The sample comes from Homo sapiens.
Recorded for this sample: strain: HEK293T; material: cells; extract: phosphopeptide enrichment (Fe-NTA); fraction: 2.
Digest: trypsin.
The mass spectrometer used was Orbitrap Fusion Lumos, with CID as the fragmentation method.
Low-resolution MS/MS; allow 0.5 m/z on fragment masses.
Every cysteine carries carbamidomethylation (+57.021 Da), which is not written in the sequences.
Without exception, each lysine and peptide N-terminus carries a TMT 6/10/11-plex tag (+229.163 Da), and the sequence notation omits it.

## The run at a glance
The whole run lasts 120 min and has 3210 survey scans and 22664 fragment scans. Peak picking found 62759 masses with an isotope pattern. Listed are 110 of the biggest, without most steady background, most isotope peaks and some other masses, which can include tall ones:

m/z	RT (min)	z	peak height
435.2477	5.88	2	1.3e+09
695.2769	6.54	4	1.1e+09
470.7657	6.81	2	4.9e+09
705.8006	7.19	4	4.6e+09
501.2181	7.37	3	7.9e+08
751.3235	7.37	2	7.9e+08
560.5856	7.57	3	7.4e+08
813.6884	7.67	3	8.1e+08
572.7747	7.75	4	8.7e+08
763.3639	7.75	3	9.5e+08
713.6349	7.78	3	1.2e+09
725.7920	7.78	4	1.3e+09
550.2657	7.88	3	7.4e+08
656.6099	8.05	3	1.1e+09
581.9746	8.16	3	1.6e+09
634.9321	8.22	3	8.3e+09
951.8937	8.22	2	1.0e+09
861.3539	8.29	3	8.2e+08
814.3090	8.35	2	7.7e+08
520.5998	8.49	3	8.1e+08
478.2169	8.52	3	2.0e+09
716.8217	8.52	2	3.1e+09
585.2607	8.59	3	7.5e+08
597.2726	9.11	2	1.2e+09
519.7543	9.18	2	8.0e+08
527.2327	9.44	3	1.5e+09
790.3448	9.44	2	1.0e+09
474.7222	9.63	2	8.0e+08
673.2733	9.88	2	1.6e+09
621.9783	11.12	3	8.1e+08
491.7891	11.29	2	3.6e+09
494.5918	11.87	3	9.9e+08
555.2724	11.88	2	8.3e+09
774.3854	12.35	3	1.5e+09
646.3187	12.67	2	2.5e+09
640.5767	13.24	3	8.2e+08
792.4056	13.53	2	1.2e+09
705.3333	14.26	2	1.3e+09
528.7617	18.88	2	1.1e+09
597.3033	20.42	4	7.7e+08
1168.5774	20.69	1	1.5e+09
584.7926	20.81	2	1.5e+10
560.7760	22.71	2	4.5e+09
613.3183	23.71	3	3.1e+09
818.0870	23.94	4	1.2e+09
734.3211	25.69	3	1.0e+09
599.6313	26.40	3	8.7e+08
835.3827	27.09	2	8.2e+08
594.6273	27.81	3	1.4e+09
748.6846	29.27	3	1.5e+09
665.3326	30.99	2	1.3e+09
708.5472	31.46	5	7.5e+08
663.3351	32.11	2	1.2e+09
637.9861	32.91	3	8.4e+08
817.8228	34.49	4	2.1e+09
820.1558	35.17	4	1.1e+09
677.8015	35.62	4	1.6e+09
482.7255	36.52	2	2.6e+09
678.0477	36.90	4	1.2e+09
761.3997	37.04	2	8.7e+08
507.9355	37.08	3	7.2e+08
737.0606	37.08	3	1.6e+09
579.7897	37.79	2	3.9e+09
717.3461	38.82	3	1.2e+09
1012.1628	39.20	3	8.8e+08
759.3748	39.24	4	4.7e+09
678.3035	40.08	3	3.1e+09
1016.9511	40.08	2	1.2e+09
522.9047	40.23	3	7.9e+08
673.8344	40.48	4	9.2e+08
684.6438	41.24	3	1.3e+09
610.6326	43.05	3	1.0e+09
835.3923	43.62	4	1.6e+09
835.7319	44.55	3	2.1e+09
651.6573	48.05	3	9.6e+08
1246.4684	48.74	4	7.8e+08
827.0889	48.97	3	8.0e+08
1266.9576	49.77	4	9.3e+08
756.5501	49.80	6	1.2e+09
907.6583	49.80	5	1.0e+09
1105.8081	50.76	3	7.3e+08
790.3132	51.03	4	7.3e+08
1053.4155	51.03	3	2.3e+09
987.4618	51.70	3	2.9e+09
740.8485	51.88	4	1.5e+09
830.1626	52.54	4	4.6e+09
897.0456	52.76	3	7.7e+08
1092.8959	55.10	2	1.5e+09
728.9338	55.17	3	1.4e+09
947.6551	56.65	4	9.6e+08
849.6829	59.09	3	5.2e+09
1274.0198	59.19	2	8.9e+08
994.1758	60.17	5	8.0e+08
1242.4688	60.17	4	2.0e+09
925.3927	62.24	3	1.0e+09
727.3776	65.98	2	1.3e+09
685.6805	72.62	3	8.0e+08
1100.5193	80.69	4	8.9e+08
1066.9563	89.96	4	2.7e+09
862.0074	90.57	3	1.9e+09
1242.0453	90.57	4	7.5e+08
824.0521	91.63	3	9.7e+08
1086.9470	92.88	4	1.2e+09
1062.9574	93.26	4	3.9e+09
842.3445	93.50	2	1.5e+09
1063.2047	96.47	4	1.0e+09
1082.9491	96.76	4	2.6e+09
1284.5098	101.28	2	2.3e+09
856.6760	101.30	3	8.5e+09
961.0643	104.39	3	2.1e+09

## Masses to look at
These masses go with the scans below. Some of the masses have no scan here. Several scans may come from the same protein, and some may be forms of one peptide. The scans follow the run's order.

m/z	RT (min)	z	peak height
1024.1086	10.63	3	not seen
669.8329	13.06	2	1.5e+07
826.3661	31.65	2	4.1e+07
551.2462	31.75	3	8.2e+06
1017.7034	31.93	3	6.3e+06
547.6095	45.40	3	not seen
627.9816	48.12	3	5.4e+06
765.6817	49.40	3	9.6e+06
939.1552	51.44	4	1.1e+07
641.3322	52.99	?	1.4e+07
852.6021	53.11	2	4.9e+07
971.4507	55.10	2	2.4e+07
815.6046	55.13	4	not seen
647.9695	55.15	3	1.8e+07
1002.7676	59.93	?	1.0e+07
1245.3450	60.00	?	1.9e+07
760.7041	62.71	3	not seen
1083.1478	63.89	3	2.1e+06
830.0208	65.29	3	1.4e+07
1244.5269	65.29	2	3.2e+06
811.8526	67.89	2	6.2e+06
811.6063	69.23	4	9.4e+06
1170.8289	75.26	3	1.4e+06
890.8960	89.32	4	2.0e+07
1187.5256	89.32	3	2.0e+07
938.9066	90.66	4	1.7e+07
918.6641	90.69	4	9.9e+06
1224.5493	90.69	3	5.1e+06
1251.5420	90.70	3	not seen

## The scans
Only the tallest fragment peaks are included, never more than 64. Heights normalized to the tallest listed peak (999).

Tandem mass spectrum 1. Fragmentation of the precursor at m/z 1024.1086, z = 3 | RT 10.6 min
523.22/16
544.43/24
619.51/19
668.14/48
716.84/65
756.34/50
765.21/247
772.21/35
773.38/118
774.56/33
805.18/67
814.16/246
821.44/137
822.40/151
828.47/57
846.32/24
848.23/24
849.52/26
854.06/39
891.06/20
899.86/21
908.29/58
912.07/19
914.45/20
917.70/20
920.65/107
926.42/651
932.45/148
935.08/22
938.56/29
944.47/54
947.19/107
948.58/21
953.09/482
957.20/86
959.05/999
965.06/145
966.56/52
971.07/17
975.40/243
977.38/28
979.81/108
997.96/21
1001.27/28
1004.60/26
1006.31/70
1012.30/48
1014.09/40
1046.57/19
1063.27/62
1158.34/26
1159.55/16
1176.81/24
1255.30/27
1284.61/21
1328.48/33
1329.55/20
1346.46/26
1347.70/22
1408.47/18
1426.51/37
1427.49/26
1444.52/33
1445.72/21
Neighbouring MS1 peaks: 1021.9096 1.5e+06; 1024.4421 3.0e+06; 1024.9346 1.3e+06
Fragment matches: {"y14^2+": 814.16, "y15^2+": 849.52, "y16^2+": 899.86, "y17^2+": 957.20, "y19^2+": 1063.27, "b8": 1158.34, "b11": 1444.52, "y6-H2O": 773.38, "y22-H3PO4^2+": 1176.81, "y24-H3PO4^2+": 1328.48, "b3-H3PO4": 523.22, "b6-H3PO4": 848.23, "b11-H3PO4": 1346.46, "b11-H2O": 1426.51, "b17-H3PO4^2+": 965.06, "y14-H3PO4^2+ or y13^2+": 765.21, "y6-H2O isotope": 774.56}
ID: SHS(+79.97)GTS(+79.97)PDNTAPPPPPPRPQPSHS(+79.97)R
ID confidence: 20%
Also possible: SHS(+79.97)GTS(+79.97)PDNTAPPPPPPRPQPS(+79.97)HSR [20%]; S(+79.97)HSGTS(+79.97)PDNTAPPPPPPRPQPSHS(+79.97)R [15%]; S(+79.97)HSGTS(+79.97)PDNTAPPPPPPRPQPS(+79.97)HSR [15%]
Same sequence; the site is what is uncertain.

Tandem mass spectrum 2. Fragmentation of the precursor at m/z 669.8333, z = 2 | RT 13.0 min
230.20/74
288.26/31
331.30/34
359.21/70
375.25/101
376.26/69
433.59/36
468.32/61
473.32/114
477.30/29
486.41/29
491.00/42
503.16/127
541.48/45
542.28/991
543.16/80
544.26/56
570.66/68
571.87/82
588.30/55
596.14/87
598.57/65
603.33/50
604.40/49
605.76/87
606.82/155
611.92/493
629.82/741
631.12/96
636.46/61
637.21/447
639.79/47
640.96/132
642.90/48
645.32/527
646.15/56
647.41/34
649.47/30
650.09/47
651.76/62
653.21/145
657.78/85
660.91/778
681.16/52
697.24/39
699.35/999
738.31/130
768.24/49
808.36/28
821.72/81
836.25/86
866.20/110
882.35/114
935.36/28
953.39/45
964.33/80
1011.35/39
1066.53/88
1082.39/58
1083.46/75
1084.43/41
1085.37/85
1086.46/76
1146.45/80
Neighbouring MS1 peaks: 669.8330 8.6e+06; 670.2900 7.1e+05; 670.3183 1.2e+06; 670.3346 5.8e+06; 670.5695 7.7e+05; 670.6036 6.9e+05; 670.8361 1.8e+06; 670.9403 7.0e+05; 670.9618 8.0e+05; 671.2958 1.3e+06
Fragment matches: {"y2": 288.26, "y3": 375.25, "y4": 503.16, "y6": 699.35, "y7": 866.20, "b1": 359.21, "b2": 473.32, "b5": 836.25, "b6": 964.33, "y7-H3PO4": 768.24, "y8-H3PO4": 882.35, "b3-H3PO4": 542.28, "b5-H3PO4": 738.31, "b7-H3PO4": 953.39, "b8-H3PO4": 1066.53, "b8-H2O": 1146.45, "a3": 611.92, "a5": 808.36, "parent-H2O^2+": 660.91, "b3-H3PO4 isotope": 543.16}
ID: ENS(+79.97)PVQSIR
ID confidence: 99%
Also possible: none found

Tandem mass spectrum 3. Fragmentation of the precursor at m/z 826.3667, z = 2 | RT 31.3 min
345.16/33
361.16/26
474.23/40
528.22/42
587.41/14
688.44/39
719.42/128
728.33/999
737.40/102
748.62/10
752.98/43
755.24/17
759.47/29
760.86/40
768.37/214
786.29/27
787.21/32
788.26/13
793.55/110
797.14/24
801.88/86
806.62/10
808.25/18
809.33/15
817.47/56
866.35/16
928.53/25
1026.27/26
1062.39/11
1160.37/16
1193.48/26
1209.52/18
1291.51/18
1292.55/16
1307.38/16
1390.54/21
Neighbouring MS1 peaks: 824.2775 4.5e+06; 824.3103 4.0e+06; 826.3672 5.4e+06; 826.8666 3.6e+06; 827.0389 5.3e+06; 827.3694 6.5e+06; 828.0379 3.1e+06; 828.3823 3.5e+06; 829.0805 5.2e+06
Fragment matches: {"y3": 361.16, "y4": 474.23, "y5": 587.41, "y6": 688.44, "b1": 345.16, "b6": 797.14, "b10": 1291.51, "b11": 1390.54, "y9-H3PO4": 928.53, "y12-H3PO4": 1209.52, "b4-H3PO4": 528.22, "b7-H3PO4": 866.35, "b9-H2O": 1160.37, "b11-H3PO4": 1292.55, "parent-H2O^2+": 817.47}
ID: DGGS(+79.97)GNS(+79.97)TIIVSR
ID confidence: 80%
Also possible: DGGS(+79.97)GNST(+79.97)IIVSR [10%]
Same sequence; the site is what is uncertain.

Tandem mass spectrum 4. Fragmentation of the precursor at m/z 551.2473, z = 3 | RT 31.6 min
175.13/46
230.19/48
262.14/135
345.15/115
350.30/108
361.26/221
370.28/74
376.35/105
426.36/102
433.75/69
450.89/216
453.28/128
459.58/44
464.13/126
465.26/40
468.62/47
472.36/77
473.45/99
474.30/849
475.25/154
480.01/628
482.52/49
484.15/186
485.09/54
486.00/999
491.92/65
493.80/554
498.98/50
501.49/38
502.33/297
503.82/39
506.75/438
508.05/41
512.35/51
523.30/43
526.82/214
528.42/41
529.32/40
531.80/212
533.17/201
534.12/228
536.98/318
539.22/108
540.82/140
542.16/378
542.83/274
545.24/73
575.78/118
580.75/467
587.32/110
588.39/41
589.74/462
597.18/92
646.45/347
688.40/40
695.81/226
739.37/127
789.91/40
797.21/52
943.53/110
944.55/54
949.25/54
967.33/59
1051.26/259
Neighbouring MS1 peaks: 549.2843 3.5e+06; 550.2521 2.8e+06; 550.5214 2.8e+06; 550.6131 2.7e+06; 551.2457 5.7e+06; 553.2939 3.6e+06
Fragment matches: {"y1": 175.13, "y2": 262.14, "y3": 361.26, "y4": 474.30, "y5": 587.32, "y6": 688.40, "b1": 345.15, "b6": 797.21, "b8^2+": 533.17, "b9^2+": 589.74, "b10^2+": 646.45, "b11^2+": 695.81, "b12^2+": 739.37, "b4-H3PO4": 528.42, "b6-H3PO4^2+": 350.30, "b7-H3PO4^2+": 433.75, "b8-H3PO4": 967.33, "b8-H3PO4^2+": 484.15, "b9-H3PO4^2+": 540.82, "b9-H2O^2+": 580.75, "y10^2+ or b10-H3PO4^2+": 597.18, "y4 isotope": 475.25, "y5 isotope": 588.39}
ID: DGGS(+79.97)GNS(+79.97)TIIVSR
ID confidence: 90%
Also possible: none found

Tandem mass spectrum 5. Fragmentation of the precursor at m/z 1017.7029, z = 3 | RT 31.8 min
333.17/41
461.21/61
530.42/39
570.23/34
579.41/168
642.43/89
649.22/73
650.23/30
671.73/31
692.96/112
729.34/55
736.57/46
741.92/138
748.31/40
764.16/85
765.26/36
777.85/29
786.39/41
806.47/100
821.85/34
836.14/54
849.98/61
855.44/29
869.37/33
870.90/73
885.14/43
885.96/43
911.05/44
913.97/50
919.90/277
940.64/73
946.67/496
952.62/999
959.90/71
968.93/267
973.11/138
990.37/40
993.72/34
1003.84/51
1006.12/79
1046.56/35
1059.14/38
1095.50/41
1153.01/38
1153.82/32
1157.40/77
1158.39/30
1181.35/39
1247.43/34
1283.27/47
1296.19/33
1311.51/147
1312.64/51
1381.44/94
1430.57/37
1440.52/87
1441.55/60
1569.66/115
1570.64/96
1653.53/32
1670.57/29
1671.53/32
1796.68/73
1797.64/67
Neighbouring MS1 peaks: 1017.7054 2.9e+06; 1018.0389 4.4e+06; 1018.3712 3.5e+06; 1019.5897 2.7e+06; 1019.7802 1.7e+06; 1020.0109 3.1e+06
Fragment matches: {"y3": 333.17, "y4": 461.21, "y6": 649.22, "y7": 764.16, "y10": 1157.40, "y10^2+": 579.41, "y12": 1381.44, "y13^2+": 741.92, "y14^2+": 806.47, "y15^2+": 870.90, "b4": 729.34, "b5": 786.39, "b10": 1311.51, "b11": 1440.52, "b12": 1569.66, "b13": 1670.57, "y12-H3PO4^2+": 642.43, "y13-H3PO4^2+": 692.96, "y15-H3PO4^2+": 821.85, "b14-H2O^2+": 855.44, "b15-H3PO4": 1796.68, "b18-H3PO4^2+": 1095.50, "b20-H3PO4^2+": 1181.35, "y6 isotope": 650.23, "y7 isotope": 765.26, "y10 isotope": 1158.39, "b10 isotope": 1312.64, "b11 isotope": 1441.55, "b12 isotope": 1570.64, "b13 isotope": 1671.53, "b15-H3PO4 isotope": 1797.64}
ID: LQEEGGGS(+79.97)DEEETGS(+79.97)PS(+79.97)EDGMQSAR
ID confidence: 90%
Also possible: none found

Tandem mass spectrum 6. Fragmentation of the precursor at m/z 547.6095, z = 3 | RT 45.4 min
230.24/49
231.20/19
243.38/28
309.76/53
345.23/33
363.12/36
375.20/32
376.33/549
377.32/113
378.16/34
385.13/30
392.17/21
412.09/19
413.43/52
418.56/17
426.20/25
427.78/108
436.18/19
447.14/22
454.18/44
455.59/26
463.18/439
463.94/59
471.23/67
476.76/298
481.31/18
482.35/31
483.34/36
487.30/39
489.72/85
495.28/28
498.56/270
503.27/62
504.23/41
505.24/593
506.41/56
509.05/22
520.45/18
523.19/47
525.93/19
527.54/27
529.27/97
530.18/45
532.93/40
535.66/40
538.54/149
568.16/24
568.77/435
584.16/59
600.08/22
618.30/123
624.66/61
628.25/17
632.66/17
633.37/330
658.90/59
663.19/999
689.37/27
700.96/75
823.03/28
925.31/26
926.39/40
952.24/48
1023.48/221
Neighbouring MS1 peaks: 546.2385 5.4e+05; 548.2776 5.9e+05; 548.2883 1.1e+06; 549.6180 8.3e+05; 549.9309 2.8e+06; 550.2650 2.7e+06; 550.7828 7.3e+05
Fragment matches: {"y1": 376.33, "y2": 505.24, "y3": 618.30, "y4": 689.37, "y7^2+": 538.54, "b6": 952.24, "b6^2+": 476.76, "b7": 1023.48, "b8^2+": 568.77, "b9^2+": 633.37, "y2-H2O": 487.30, "b6-H3PO4^2+": 427.78, "b7-H3PO4^2+": 463.18, "y1 isotope": 377.32, "y2 isotope": 506.41}
ID: APS(+79.97)EEEALEK
ID confidence: 95%
Also possible: none found

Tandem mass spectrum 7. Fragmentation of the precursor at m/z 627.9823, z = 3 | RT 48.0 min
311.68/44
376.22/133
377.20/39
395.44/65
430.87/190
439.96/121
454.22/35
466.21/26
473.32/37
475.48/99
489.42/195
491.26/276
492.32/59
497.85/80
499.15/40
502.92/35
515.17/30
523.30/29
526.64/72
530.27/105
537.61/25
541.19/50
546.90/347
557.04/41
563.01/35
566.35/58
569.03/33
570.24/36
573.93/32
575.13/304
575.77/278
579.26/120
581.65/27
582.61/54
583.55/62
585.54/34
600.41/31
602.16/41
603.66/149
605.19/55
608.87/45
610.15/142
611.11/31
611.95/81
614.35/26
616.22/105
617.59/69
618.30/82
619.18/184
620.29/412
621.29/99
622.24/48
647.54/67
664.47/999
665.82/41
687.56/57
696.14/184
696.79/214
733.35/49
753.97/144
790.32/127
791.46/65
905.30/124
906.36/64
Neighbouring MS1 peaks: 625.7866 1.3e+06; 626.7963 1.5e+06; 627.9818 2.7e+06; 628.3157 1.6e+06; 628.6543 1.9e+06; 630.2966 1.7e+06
Fragment matches: {"y1": 376.22, "y2": 491.26, "y3": 620.29, "y4": 733.35, "y5": 790.32, "y6": 905.30, "y7^2+": 502.92, "b2": 454.22, "b7^2+": 489.42, "b8^2+": 546.90, "b9^2+": 575.13, "b11^2+": 696.79, "b12^2+": 753.97, "y11-H3PO4^2+": 665.82, "b3-H3PO4": 523.30, "b6-H2O^2+": 430.87, "b8-H3PO4^2+": 497.85, "b6^2+ or b7-H3PO4^2+": 439.96, "y1 isotope": 377.20, "y2 isotope": 492.32, "y5 isotope": 791.46, "y6 isotope": 906.36}
ID: SHS(+79.97)VSAVDGLEDK
ID confidence: 65%
Also possible: S(+79.97)HSVSAVDGLEDK [20%]; SHSVS(+79.97)AVDGLEDK [10%]
Same sequence; the site is what is uncertain.

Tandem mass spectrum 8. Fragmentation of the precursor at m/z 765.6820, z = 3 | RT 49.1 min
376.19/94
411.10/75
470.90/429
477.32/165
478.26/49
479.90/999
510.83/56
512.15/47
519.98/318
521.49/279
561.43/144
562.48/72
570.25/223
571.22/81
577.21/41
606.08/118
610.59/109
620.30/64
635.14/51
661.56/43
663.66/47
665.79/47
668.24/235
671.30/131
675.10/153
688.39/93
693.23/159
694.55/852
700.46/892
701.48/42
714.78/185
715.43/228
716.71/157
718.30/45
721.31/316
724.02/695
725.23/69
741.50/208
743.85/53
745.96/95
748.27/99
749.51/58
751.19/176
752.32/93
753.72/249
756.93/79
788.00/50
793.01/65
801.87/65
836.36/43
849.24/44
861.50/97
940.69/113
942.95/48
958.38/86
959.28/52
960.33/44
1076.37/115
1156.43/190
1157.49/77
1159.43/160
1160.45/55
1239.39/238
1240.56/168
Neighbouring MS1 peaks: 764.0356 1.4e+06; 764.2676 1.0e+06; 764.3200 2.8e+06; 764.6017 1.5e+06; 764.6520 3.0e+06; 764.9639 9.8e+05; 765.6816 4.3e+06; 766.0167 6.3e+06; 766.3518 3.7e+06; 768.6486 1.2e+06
Fragment matches: {"y1": 376.19, "y2": 477.32, "y3": 606.08, "y4": 693.23, "y6": 861.50, "y7": 958.38, "y7^2+": 479.90, "y8^2+": 570.25, "y11^2+": 724.02, "y15^2+": 942.95, "b1": 411.10, "b5": 849.24, "b8": 1156.43, "y8-H3PO4^2+": 521.49, "y8-H2O^2+": 561.43, "y11-H2O^2+": 714.78, "b3-H2O": 577.21, "b5-H3PO4": 751.19, "b9-H3PO4": 1239.39, "b9-H3PO4^2+": 620.30, "b12-H2O^2+": 793.01, "b13-H2O^2+": 836.36, "y2 isotope": 478.26, "b5-H3PO4 isotope": 752.32, "y7 isotope": 959.28, "b8 isotope": 1157.49, "b9-H3PO4 isotope": 1240.56}
ID: T(+79.97)PSSS(+79.97)PPIT(+79.97)PPASETK
ID confidence: 35%
Also possible: T(+79.97)PS(+79.97)SSPPIT(+79.97)PPASETK [25%]; T(+79.97)PSS(+79.97)SPPIT(+79.97)PPASETK [20%]; TPS(+79.97)SS(+79.97)PPIT(+79.97)PPASETK [5%]
Same sequence; the site is what is uncertain.

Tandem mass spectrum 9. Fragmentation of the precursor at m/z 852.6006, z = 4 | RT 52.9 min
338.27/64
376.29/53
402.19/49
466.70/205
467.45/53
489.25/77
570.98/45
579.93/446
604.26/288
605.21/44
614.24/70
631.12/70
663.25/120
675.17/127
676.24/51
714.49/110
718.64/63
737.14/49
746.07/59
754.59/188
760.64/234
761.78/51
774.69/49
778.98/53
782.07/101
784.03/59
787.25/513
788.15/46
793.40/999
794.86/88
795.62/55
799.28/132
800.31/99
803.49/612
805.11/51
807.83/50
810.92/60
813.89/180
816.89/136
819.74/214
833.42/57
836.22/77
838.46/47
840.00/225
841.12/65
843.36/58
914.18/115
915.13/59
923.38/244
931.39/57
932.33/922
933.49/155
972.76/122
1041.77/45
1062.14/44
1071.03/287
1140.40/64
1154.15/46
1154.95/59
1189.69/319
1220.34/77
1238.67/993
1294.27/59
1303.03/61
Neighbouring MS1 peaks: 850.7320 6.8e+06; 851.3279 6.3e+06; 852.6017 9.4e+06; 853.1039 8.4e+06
Fragment matches: {"y9^2+": 579.93, "y10^2+": 663.25, "y13^2+": 840.00, "y14^2+": 923.38, "y15^2+": 972.76, "y17^2+": 1071.03, "y17^3+": 714.49, "y20^2+": 1238.67, "y21^2+": 1303.03, "b3": 489.25, "b4": 604.26, "b5": 675.17, "b6": 803.49, "b7": 932.33, "b7^2+": 466.70, "b13^2+": 782.07, "y9-H2O": 1140.40, "y10-H3PO4^2+": 614.24, "y20-H3PO4^3+ or y19^3+": 793.40, "y19^2+ or y20-H3PO4^2+": 1189.69, "b4 isotope": 605.21, "b5 isotope": 676.24, "b7 isotope": 933.49}
ID: TSADAQEPAS(+79.97)PVVS(+79.97)PQQS(+79.97)PPTS(+79.97)PHTWR
ID confidence: 65%
Also possible: TSADAQEPAS(+79.97)PVVS(+79.97)PQQS(+79.97)PPTSPHT(+79.97)WR [15%]; TSADAQEPAS(+79.97)PVVS(+79.97)PQQSPPTS(+79.97)PHT(+79.97)WR [10%]
Same sequence; the site is what is uncertain.

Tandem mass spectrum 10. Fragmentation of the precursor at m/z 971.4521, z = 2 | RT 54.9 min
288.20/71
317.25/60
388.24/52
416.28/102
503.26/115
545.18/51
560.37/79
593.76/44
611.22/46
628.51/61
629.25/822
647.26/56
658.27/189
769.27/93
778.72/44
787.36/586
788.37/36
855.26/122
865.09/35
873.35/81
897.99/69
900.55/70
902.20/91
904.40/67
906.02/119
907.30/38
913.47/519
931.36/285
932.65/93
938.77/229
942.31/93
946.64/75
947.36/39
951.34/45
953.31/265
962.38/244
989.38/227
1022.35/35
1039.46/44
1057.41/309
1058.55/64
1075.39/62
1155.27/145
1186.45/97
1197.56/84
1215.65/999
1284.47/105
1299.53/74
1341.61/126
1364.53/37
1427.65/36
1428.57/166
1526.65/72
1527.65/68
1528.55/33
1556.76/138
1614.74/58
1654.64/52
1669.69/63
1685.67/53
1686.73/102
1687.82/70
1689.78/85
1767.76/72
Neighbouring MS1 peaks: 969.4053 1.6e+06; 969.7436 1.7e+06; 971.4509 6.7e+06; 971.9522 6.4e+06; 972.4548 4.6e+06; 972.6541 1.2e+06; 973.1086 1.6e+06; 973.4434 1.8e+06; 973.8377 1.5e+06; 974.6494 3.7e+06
Fragment matches: {"y2": 288.20, "y4": 545.18, "y5": 658.27, "y6": 787.36, "y7": 902.20, "y8": 989.38, "y10": 1215.65, "y13": 1526.65, "b1": 317.25, "b2": 416.28, "b3": 503.26, "b4": 560.37, "b7": 953.31, "b9": 1155.27, "b13": 1654.64, "b14": 1767.76, "y6-H2O": 769.27, "y10-H2O": 1197.56, "y11-H2O": 1364.53, "y12-H3PO4": 1341.61, "y13-H3PO4": 1428.57, "b5-H3PO4": 629.25, "b7-H3PO4": 855.26, "b8-H3PO4": 942.31, "b8-H2O": 1022.35, "b9-H3PO4": 1057.41, "b10-H3PO4": 1186.45, "b11-H3PO4": 1299.53, "b12-H3PO4": 1427.65, "b13-H3PO4": 1556.76, "b14-H3PO4": 1669.69, "a2": 388.24, "b10 or y11-H3PO4": 1284.47, "parent-H2O^2+": 962.38, "y6 isotope": 788.37, "b9-H3PO4 isotope": 1058.55}
ID: SVSGS(+79.97)PESDELQELR
ID confidence: 99%
Also possible: none found

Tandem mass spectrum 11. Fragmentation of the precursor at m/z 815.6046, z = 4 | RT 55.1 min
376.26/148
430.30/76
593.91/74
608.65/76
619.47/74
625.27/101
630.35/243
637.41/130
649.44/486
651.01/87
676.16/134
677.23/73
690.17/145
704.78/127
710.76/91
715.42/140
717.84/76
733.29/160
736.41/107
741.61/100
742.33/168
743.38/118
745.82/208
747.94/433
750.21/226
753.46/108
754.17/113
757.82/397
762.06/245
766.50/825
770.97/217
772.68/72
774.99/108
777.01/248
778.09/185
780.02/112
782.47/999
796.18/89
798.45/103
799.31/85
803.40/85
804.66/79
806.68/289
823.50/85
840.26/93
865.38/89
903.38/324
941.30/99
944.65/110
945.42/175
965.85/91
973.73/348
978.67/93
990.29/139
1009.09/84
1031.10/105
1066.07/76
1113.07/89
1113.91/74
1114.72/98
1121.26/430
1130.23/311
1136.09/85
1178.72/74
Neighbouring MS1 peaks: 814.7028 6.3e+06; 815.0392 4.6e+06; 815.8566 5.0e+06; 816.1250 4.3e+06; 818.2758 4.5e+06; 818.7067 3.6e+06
Fragment matches: {"y10^2+": 593.91, "y11^2+": 651.01, "y17^2+": 973.73, "y17^3+": 649.44, "y18^2+": 1031.10, "y19^2+": 1114.72, "b2": 430.30, "b4": 676.16, "b5": 733.29, "b7": 903.38, "b14^2+": 865.38, "y5-H2O": 625.27, "y20-H3PO4^2+": 1130.23, "y12^2+ or b5-H2O": 715.42, "b4 isotope": 677.23}
ID: TVMDGGLES(+79.97)DGPNM(+15.99)TENGLEDESRPQR
ID confidence: 90%
Also possible: none found

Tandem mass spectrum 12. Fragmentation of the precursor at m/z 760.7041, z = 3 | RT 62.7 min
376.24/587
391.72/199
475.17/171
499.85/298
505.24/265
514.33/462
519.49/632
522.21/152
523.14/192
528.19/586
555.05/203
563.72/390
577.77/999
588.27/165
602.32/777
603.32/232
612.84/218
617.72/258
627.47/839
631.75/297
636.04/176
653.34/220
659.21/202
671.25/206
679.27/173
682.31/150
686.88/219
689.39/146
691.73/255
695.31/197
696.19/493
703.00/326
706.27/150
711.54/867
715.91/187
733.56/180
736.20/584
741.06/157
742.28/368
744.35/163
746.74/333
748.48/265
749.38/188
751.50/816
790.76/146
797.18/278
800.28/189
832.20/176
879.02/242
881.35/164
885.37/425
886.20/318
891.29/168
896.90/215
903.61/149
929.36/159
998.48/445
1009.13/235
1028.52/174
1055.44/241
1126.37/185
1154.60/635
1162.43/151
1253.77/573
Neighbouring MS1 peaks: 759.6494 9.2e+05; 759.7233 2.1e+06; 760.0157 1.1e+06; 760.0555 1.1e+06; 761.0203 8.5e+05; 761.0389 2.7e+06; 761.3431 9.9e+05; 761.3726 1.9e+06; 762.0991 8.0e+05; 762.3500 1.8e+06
Fragment matches: {"y1": 376.24, "y2": 505.24, "y3": 602.32, "y6^2+": 514.33, "y7": 1126.37, "y7^2+": 563.72, "b7": 885.37, "b8": 998.48, "b8^2+": 499.85, "b9": 1055.44, "b9^2+": 528.19, "b10": 1154.60, "b10^2+": 577.77, "b11": 1253.77, "b11^2+": 627.47, "y7-H3PO4": 1028.52, "b9-H2O^2+": 519.49, "a4": 588.27, "y5-NH3 or y14^2+": 881.35, "y3 isotope": 603.32}
ID: SSDPGPDIGVVEES(+79.97)PEK
ID confidence: 99%
Also possible: none found

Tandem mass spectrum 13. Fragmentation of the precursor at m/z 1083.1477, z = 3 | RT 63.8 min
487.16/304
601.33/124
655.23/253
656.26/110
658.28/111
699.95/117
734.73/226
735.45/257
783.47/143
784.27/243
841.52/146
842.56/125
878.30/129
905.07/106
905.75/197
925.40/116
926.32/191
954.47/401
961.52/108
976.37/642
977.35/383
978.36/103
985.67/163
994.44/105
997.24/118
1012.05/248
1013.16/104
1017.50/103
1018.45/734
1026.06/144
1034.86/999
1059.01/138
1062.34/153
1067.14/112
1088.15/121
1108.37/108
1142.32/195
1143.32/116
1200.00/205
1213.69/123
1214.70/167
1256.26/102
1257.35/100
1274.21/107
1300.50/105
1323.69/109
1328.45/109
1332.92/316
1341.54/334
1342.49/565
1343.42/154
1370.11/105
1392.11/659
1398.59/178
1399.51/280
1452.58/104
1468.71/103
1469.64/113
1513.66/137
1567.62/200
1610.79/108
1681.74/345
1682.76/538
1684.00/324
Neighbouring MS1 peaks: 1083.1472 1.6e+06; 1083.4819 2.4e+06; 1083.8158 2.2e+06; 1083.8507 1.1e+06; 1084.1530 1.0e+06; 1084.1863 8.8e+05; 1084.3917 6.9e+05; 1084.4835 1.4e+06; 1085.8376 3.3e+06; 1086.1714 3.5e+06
Fragment matches: {"y4": 487.16, "y6": 655.23, "y9": 976.37, "y14": 1469.64, "y14^2+": 735.45, "y15^2+": 784.27, "b4": 658.28, "b8": 1142.32, "b10": 1341.54, "b13": 1610.79, "b14": 1681.74, "b14^2+": 841.52, "b22^2+": 1213.69, "y9-H3PO4": 878.30, "y13-H3PO4": 1300.50, "y19-H3PO4^2+": 905.07, "y13^2+ or b11^2+": 699.95, "y18^2+ or b16^2+": 925.40, "b11 or y13": 1398.59, "y6 isotope": 656.26, "y9 isotope": 977.35, "b8 isotope": 1143.32}
ID: LGEEPEEEAQGPDAPAAAS(+79.97)LPGS(+79.97)PAPSQR
ID confidence: 95%
Also possible: LGEEPEEEAQGPDAPAAAS(+79.97)LPGSPAPS(+79.97)QR [5%]
Same sequence; the site is what is uncertain.

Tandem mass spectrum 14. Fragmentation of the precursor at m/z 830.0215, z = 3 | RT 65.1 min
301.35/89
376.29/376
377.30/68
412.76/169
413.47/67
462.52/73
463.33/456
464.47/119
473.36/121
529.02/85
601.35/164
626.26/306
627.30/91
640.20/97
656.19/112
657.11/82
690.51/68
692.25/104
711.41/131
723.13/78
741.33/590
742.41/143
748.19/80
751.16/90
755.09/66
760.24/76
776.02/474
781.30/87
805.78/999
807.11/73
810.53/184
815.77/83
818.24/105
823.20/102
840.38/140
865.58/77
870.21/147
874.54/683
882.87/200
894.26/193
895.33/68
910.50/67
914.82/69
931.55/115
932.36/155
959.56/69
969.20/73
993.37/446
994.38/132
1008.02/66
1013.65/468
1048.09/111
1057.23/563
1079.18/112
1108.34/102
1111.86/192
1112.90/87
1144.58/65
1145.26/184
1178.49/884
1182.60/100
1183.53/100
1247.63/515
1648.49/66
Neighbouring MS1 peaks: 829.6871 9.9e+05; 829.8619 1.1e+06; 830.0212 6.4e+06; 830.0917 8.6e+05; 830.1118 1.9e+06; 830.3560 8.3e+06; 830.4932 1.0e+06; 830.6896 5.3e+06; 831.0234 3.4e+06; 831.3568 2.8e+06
Fragment matches: {"y1": 376.29, "y2": 463.33, "y3": 626.26, "y4": 741.33, "y5": 840.38, "y10^2+": 748.19, "y16^2+": 1079.18, "b4": 692.25, "b5": 823.20, "b6": 894.26, "b7": 993.37, "b8": 1108.34, "b11^2+": 760.24, "b12": 1648.49, "b13^2+": 874.54, "b16^2+": 1057.23, "b11-H3PO4^2+": 711.41, "b11-H2O^2+": 751.16, "b12-H3PO4^2+": 776.02, "b12-H2O^2+": 815.77, "b14-H3PO4^2+": 882.87, "b16-H3PO4^2+": 1008.02, "b16-H2O^2+": 1048.09, "b15^2+ or y15^2+": 1013.65, "y1 isotope": 377.30, "y2 isotope": 464.47, "y3 isotope": 627.30, "y4 isotope": 742.41, "b6 isotope": 895.33, "b7 isotope": 994.38}
ID: TMDDMAVDS(+79.97)DEEVDYSK
ID confidence: 99%
Also possible: none found

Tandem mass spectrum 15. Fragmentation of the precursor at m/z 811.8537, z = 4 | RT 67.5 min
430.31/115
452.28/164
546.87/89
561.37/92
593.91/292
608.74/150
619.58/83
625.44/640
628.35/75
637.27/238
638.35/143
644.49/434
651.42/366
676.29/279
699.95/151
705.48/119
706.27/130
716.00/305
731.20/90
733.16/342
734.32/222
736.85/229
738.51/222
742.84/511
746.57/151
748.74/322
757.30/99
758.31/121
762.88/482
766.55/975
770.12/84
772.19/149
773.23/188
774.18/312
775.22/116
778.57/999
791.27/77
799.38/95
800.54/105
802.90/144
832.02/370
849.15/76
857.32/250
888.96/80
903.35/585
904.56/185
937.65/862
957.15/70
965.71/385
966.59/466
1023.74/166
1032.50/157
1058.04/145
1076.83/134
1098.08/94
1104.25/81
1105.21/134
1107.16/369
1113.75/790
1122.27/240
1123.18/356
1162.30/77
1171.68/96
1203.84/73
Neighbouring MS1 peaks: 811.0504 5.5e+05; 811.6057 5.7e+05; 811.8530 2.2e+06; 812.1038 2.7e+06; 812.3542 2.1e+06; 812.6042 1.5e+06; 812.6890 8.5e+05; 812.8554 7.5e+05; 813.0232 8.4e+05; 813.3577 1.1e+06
Relative to scan 11, the neutral mass is about 15.00 Da lighter. Recurring here: that scan's b2, b4, b5, b7, y10^2+ and y11^2+. Moved by the same mass, divided by the ion's charge: scan 11's y17^3+ to 644.49, y18^2+ to 1023.74, y19^2+ to 1107.16.
Fragment matches: {"y10^2+": 593.91, "y11^2+": 651.42, "y12^2+": 716.00, "y13^2+": 766.55, "y14^2+": 832.02, "y15^2+": 888.96, "y16^2+": 937.65, "y16^3+": 625.44, "y17^2+": 965.71, "y17^3+": 644.49, "y18^2+": 1023.74, "y19^2+": 1107.16, "y19^3+": 738.51, "y20^2+": 1171.68, "b2": 430.31, "b3": 561.37, "b4": 676.29, "b5": 733.16, "b7": 903.35, "b8": 1032.50, "y20-H2O^2+": 1162.30, "b13-H3PO4^2+": 742.84, "y6 or b6-H2O": 772.19, "b14^2+ or y23^3+": 857.32}
ID: TVMDGGLES(+79.97)DGPNMTEN(+0.98)GLEDESRPQR
ID confidence: 85%
Also possible: TVMDGGLES(+79.97)DGPNMTENGLEDESRPQ(+0.98)R [5%]

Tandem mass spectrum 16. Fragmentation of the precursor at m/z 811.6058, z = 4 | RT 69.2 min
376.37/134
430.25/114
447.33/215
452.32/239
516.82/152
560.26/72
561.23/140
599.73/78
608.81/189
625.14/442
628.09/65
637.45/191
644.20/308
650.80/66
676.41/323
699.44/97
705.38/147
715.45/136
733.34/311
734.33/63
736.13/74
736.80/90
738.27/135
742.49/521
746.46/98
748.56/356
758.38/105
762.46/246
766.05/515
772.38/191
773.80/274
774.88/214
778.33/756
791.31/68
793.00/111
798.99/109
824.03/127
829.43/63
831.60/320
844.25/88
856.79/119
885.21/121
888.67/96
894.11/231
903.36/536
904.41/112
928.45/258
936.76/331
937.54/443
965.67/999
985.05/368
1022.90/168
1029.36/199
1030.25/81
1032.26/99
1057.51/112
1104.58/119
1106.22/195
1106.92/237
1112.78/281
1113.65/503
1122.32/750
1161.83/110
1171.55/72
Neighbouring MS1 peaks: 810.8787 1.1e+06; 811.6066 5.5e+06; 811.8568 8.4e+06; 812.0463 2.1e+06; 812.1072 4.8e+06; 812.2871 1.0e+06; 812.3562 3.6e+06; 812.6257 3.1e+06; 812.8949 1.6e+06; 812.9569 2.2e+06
Relative to scan 15, the neutral mass is about 0.99 Da lighter. Recurring here: that scan's y13^2+, y14^2+, y15^2+, y16^3+, y17^2+, y17^3+, y19^2+ and y19^3+.
Fragment matches: {"y6": 772.38, "y11^2+": 650.80, "y13^2+": 766.05, "y14^2+": 831.60, "y15^2+": 888.67, "y16^2+": 936.76, "y16^3+": 625.14, "y17^2+": 965.67, "y17^3+": 644.20, "y18^2+": 1022.90, "y19^2+": 1106.92, "y19^3+": 738.27, "b2": 430.25, "b3": 561.23, "b4": 676.41, "b5": 733.34, "b7": 903.36, "b17^2+": 1029.36, "y12^2+ or b5-H2O": 715.45, "b5 isotope": 734.33, "b7 isotope": 904.41}
ID: TVMDGGLES(+79.97)DGPNMTENGLEDESRPQR
ID confidence: 99%
Also possible: none found

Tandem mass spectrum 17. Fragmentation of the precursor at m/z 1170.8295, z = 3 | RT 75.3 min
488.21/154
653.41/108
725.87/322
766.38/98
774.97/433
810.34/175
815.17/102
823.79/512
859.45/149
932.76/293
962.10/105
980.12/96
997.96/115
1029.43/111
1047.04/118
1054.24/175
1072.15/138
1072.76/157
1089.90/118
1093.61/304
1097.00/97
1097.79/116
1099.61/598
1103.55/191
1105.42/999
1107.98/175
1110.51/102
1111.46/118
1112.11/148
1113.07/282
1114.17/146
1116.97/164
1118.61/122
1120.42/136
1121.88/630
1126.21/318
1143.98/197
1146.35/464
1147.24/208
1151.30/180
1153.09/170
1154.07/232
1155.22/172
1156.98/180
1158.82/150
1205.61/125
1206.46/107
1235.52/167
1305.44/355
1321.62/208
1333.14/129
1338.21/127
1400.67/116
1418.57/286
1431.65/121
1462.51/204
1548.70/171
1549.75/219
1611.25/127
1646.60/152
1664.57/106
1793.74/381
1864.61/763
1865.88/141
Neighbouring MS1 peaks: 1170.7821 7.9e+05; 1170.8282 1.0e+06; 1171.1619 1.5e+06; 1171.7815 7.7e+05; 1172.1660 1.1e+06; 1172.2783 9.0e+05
Fragment matches: {"y4": 488.21, "y10": 1235.52, "y12": 1462.51, "y14^2+": 823.79, "y15^2+": 859.45, "y18^2+": 1047.04, "y19^2+": 1103.55, "y20^2+": 1153.09, "b10": 1305.44, "b10^2+": 653.41, "b11": 1418.57, "b13": 1664.57, "b14": 1793.74, "b15": 1864.61, "b22^2+": 1321.62, "y14-H3PO4^2+": 774.97, "y15-H3PO4^2+": 810.34, "y18-H3PO4^2+": 997.96, "y20-H2O^2+": 1143.98, "b11-H2O": 1400.67, "b15^2+ or y17-H3PO4^2+": 932.76, "y28-H3PO4^2+ or y14-H3PO4": 1548.70, "b12 or y13": 1549.75, "y14 or b13-H2O": 1646.60}
ID: SGEDESQEDVLMDEAPSNLS(+79.97)QAS(+79.97)TLQANR
ID confidence: 30%
Also possible: SGEDESQEDVLMDEAPS(+79.97)NLSQAS(+79.97)TLQANR [25%]; SGEDESQEDVLMDEAPSNLS(+79.97)QAST(+79.97)LQANR [15%]; SGEDESQEDVLMDEAPS(+79.97)NLSQAST(+79.97)LQANR [10%]
Same sequence; the site is what is uncertain.

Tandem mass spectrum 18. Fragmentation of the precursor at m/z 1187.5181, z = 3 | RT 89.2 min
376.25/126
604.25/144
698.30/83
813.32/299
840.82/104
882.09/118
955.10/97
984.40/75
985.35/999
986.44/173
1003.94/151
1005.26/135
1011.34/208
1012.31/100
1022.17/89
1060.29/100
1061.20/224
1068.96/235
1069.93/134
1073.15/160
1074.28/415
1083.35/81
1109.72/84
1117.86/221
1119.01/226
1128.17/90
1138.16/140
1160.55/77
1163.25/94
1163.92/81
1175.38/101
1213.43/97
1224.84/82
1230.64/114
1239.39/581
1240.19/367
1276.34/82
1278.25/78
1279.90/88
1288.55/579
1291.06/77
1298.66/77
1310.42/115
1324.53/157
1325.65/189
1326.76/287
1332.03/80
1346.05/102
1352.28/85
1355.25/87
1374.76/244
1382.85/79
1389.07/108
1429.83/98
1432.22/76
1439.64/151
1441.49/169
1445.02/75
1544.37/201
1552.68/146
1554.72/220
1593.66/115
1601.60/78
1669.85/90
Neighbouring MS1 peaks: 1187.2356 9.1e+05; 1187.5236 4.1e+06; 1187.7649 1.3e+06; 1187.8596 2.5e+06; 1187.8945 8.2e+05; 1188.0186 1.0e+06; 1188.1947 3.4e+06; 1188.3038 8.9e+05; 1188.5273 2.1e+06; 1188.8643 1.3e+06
Fragment matches: {"y1": 376.25, "y3": 604.25, "y6": 1011.34, "y9": 1324.53, "y10": 1439.64, "y11": 1554.72, "y15^2+": 1060.29, "y16^2+": 1117.86, "y17^2+": 1175.38, "y19^2+": 1288.55, "y20^2+": 1346.05, "y21^2+": 1374.76, "y22^2+": 1432.22, "y25^2+": 1601.60, "b4": 698.30, "b5": 813.32, "b7": 985.35, "b11": 1441.49, "b15^2+": 1003.94, "b16^2+": 1061.20, "b17^2+": 1119.01, "y16-H3PO4^2+": 1068.96, "y21-H3PO4^2+": 1325.65, "y22-H3PO4^2+": 1382.85, "y25-H3PO4^2+": 1552.68, "b13-H3PO4^2+": 840.82, "b21-H3PO4^2+": 1291.06, "b15-H3PO4^2+ or y22^3+": 955.10, "b7 isotope": 986.44}
ID: EPLEDGDPEDDRT(+79.97)LDDDELAEYDLDK
ID confidence: 90%
Also possible: none found

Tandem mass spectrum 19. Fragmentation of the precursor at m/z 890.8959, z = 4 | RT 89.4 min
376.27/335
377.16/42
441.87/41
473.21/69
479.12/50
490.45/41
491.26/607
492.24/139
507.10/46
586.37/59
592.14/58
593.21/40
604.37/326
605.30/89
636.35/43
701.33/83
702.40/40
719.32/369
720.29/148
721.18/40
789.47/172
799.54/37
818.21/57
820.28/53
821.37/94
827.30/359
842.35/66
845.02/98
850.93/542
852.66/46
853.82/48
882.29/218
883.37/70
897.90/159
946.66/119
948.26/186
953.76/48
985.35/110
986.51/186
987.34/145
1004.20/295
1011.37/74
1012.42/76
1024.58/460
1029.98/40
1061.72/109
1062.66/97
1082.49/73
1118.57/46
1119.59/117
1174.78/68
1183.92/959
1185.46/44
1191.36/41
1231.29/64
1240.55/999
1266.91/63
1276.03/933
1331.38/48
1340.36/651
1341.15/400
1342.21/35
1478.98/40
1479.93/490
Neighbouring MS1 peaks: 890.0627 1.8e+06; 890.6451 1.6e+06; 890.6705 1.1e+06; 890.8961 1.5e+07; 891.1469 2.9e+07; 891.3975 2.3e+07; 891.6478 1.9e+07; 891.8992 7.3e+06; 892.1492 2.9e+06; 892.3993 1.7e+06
Same neutral mass as scan 18, in a different charge state and at about the same time. The peaks in common include that scan's b7, b15^2+, y1 and y3.
Fragment matches: {"y1": 376.27, "y2": 491.26, "y3": 604.37, "y4": 719.32, "y5": 882.29, "y5^2+": 441.87, "y18^3+": 827.30, "b7": 985.35, "b12^2+": 799.54, "b14^2+": 946.66, "b15^2+": 1004.20, "b16^2+": 1061.72, "b18^2+": 1183.92, "b20^2+": 1276.03, "b21^2+": 1340.36, "b23^2+": 1478.98, "y2-H2O": 473.21, "y3-H2O": 586.37, "y4-H2O": 701.33, "b16-H3PO4^2+": 1012.42, "a6": 842.35, "y20^3+ or b14-H3PO4^2+": 897.90, "y1 isotope": 377.16, "y2 isotope": 492.24, "y3 isotope": 605.30, "y4 isotope": 720.29, "y5 isotope": 883.37}
ID: EPLEDGDPEDDRT(+79.97)LDDDELAEYDLDK
ID confidence: 99%
Also possible: none found

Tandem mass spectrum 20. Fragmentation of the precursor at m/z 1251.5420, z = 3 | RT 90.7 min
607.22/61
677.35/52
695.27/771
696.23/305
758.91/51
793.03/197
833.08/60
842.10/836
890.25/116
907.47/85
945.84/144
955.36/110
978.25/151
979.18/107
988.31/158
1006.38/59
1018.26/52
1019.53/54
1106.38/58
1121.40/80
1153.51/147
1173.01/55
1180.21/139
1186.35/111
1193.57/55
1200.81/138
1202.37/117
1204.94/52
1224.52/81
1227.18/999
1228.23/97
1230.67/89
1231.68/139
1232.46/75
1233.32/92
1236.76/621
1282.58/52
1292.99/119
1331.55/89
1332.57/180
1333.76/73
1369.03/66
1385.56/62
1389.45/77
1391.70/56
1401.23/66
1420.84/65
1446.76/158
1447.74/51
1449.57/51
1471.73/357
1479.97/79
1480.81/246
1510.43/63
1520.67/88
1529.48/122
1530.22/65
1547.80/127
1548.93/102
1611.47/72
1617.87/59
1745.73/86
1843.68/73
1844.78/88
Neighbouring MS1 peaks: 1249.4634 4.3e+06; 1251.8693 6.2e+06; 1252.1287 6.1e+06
Fragment matches: {"y7": 695.27, "y10": 978.25, "y13": 1389.45, "y16^2+": 842.10, "y18^2+": 955.36, "y19^2+": 1019.53, "y21^2+": 1153.51, "b7": 1018.26, "b10": 1331.55, "b11": 1446.76, "b12": 1547.80, "b14": 1843.68, "b25^2+": 1529.48, "y7-H2O": 677.35, "y14-NH3": 1471.73, "y16-H3PO4^2+": 793.03, "y16-H2O^2+": 833.08, "b14-H3PO4": 1745.73, "b19-H2O^2+": 1173.01, "b20-H2O^2+": 1230.67, "b25-H3PO4^2+": 1479.97, "y7 isotope": 696.23, "y10 isotope": 979.18, "b11 isotope": 1447.74, "b12 isotope": 1548.93, "b14 isotope": 1844.78}
ID: DPDSNPYSLLDTS(+79.97)EPEPPVDS(+79.97)EPGEPPPASAR isolated at M+1
ID confidence: 80%
Also possible: DPDSNPYSLLDT(+79.97)SEPEPPVDS(+79.97)EPGEPPPASAR isolated at M+1 [5%]
Same sequence; the site is what is uncertain.

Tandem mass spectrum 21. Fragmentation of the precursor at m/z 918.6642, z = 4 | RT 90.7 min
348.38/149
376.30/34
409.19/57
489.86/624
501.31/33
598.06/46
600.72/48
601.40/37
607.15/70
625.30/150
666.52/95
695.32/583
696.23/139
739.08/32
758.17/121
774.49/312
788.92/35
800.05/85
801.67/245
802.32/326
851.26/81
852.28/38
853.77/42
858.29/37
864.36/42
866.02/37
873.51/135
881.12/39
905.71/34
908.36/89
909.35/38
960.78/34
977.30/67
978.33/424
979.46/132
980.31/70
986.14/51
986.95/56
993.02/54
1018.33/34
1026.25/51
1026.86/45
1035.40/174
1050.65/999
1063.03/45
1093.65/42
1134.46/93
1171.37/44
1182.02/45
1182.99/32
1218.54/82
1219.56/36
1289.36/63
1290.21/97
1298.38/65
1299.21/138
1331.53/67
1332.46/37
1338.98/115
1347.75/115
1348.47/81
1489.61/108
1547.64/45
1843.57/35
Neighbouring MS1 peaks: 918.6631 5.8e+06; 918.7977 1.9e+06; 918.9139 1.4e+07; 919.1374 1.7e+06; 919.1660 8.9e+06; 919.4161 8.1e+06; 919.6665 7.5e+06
Fragment matches: {"y5": 501.31, "y7": 695.32, "y7^2+": 348.38, "y10": 978.33, "y10^2+": 489.86, "y16^2+": 802.32, "y20^2+": 1063.03, "b5": 758.17, "b7": 1018.33, "b9": 1218.54, "b10": 1331.53, "b10^2+": 666.52, "b12": 1547.64, "b12^2+": 774.49, "b14": 1843.57, "b19^2+": 1182.02, "b22^2+": 1347.75, "b25^2+": 1489.61, "y9-NH3": 864.36, "b14-H3PO4^2+": 873.51, "b22-H3PO4^2+": 1298.38, "b16^2+ or b17-H3PO4^2+": 1035.40, "b22-H2O^2+ or b22-NH3^2+": 1338.98, "y7 isotope": 696.23, "b9 isotope": 1219.56, "b10 isotope": 1332.46}
ID: DPDSNPYSLLDTS(+79.97)EPEPPVDSEPGEPPPASAR
ID confidence: 85%
Also possible: none found

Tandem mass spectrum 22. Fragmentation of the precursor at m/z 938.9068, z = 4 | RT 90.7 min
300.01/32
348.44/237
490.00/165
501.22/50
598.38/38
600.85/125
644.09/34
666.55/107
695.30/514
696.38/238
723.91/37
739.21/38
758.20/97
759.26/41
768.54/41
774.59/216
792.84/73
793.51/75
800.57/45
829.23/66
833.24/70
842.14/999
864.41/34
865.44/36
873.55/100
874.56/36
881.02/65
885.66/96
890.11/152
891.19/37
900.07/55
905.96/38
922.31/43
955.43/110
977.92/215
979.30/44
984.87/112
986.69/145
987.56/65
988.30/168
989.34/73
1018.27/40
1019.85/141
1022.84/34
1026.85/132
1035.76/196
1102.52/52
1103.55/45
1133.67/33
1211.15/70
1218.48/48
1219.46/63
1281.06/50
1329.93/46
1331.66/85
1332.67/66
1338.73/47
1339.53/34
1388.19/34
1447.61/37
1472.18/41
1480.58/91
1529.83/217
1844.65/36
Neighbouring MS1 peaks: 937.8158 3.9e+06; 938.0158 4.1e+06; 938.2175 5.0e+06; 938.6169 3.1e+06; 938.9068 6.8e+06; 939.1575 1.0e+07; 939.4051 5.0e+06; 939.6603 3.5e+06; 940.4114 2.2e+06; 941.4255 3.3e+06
Fragment matches: {"y5": 501.22, "y6": 598.38, "y7": 695.30, "y7^2+": 348.44, "y10^2+": 490.00, "y16^2+": 842.14, "y19^2+": 1019.85, "y22^2+": 1211.15, "b4": 644.09, "b5": 758.20, "b7": 1018.27, "b10": 1331.66, "b10^2+": 666.55, "b12^2+": 774.59, "b16^2+": 1035.76, "y9-NH3": 864.41, "y16-H3PO4^2+": 792.84, "y18-H3PO4^2+": 905.96, "b14-H3PO4^2+": 873.55, "b16-H3PO4^2+": 986.69, "b22-H3PO4^2+": 1338.73, "b25-H3PO4^2+": 1480.58, "b16-H2O^2+ or b16-NH3^2+": 1026.85, "y7 isotope": 696.38, "b5 isotope": 759.26, "b10 isotope": 1332.67}
ID: DPDSNPYSLLDTS(+79.97)EPEPPVDS(+79.97)EPGEPPPASAR isolated at M+1
ID confidence: 55%
Also possible: DPDSNPYSLLDT(+79.97)SEPEPPVDS(+79.97)EPGEPPPASAR isolated at M+1 [20%]; DPDSN(+0.98)PYSLLDTS(+79.97)EPEPPVDS(+79.97)EPGEPPPASAR [10%]

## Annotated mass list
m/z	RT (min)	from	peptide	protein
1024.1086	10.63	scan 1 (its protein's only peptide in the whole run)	SHS(+79.97)GTS(+79.97)PDNTAPPPPPPRPQPSHS(+79.97)R (only a guess)	REPS1, if the peptide is right (rests on one peptide)
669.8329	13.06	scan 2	ENS(+79.97)PVQSIR	TICRR
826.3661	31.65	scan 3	DGGS(+79.97)GNS(+79.97)TIIVSR (site uncertain)	HUWE1
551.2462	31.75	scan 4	DGGS(+79.97)GNS(+79.97)TIIVSR	HUWE1
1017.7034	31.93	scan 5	LQEEGGGS(+79.97)DEEETGS(+79.97)PS(+79.97)EDGMQSAR	PWP1
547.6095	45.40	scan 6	APS(+79.97)EEEALEK	DHX34
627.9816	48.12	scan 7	SHS(+79.97)VSAVDGLEDK (site uncertain)	TICRR
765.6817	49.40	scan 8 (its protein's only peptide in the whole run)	T(+79.97)PSSS(+79.97)PPIT(+79.97)PPASETK (site uncertain)	DTL (rests on one peptide)
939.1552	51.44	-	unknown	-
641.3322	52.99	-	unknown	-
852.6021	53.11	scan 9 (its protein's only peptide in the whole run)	TSADAQEPAS(+79.97)PVVS(+79.97)PQQS(+79.97)PPTS(+79.97)PHTWR (site uncertain)	REPS1 (rests on one peptide)
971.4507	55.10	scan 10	SVSGS(+79.97)PESDELQELR	TICRR
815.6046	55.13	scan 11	TVMDGGLES(+79.97)DGPNM(+15.99)TENGLEDESRPQR	FXR2
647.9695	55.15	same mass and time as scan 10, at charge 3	SVSGS(+79.97)PESDELQELR	TICRR
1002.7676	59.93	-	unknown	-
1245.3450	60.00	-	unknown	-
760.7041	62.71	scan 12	SSDPGPDIGVVEES(+79.97)PEK	TICRR
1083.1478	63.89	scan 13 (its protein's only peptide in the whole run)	LGEEPEEEAQGPDAPAAAS(+79.97)LPGS(+79.97)PAPSQR (site uncertain)	FMN2 (rests on one peptide)
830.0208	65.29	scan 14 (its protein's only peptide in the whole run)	TMDDMAVDS(+79.97)DEEVDYSK	IK (rests on one peptide)
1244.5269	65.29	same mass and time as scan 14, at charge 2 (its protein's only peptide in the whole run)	TMDDMAVDS(+79.97)DEEVDYSK	IK (rests on one peptide)
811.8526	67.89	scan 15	TVMDGGLES(+79.97)DGPNMTEN(+0.98)GLEDESRPQR	FXR2
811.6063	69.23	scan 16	TVMDGGLES(+79.97)DGPNMTENGLEDESRPQR	FXR2
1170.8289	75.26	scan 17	SGEDESQEDVLMDEAPSNLS(+79.97)QAS(+79.97)TLQANR (site uncertain)	HUWE1
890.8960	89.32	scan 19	EPLEDGDPEDDRT(+79.97)LDDDELAEYDLDK	PWP1
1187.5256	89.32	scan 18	EPLEDGDPEDDRT(+79.97)LDDDELAEYDLDK	PWP1
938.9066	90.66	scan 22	DPDSNPYSLLDTS(+79.97)EPEPPVDS(+79.97)EPGEPPPASAR isolated at M+1 (modification uncertain)	FXR2
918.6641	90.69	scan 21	DPDSNPYSLLDTS(+79.97)EPEPPVDSEPGEPPPASAR	FXR2
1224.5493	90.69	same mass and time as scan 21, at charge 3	DPDSNPYSLLDTS(+79.97)EPEPPVDSEPGEPPPASAR	FXR2
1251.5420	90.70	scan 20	DPDSNPYSLLDTS(+79.97)EPEPPVDS(+79.97)EPGEPPPASAR isolated at M+1 (site uncertain)	FXR2

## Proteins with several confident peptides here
- Scans 2, 7, 10 and 12: 4 peptides of Treslin (TICRR, Q7Z2Z1). These scans cover residues 834-848, 936-948, 988-1004 and 1055-1063 of its 1910 residues.
- Scans 3, 4 and 17: 2 peptides of E3 ubiquitin-protein ligase HUWE1 (HUWE1, Q7Z6Z7). These scans cover residues 2359-2400 of its 4374 residues.
- Scans 5, 18 and 19: 2 peptides of Periodic tryptophan protein 1 homolog (PWP1, Q13610). These scans cover residues 43-67 and 74-99 of its 501 residues.
- Scans 11, 15, 16, 20, 21 and 22: 2 peptides of RNA-binding protein FXR2 (FXR2, P51116). These scans cover residues 513-544 and 558-584 of its 673 residues.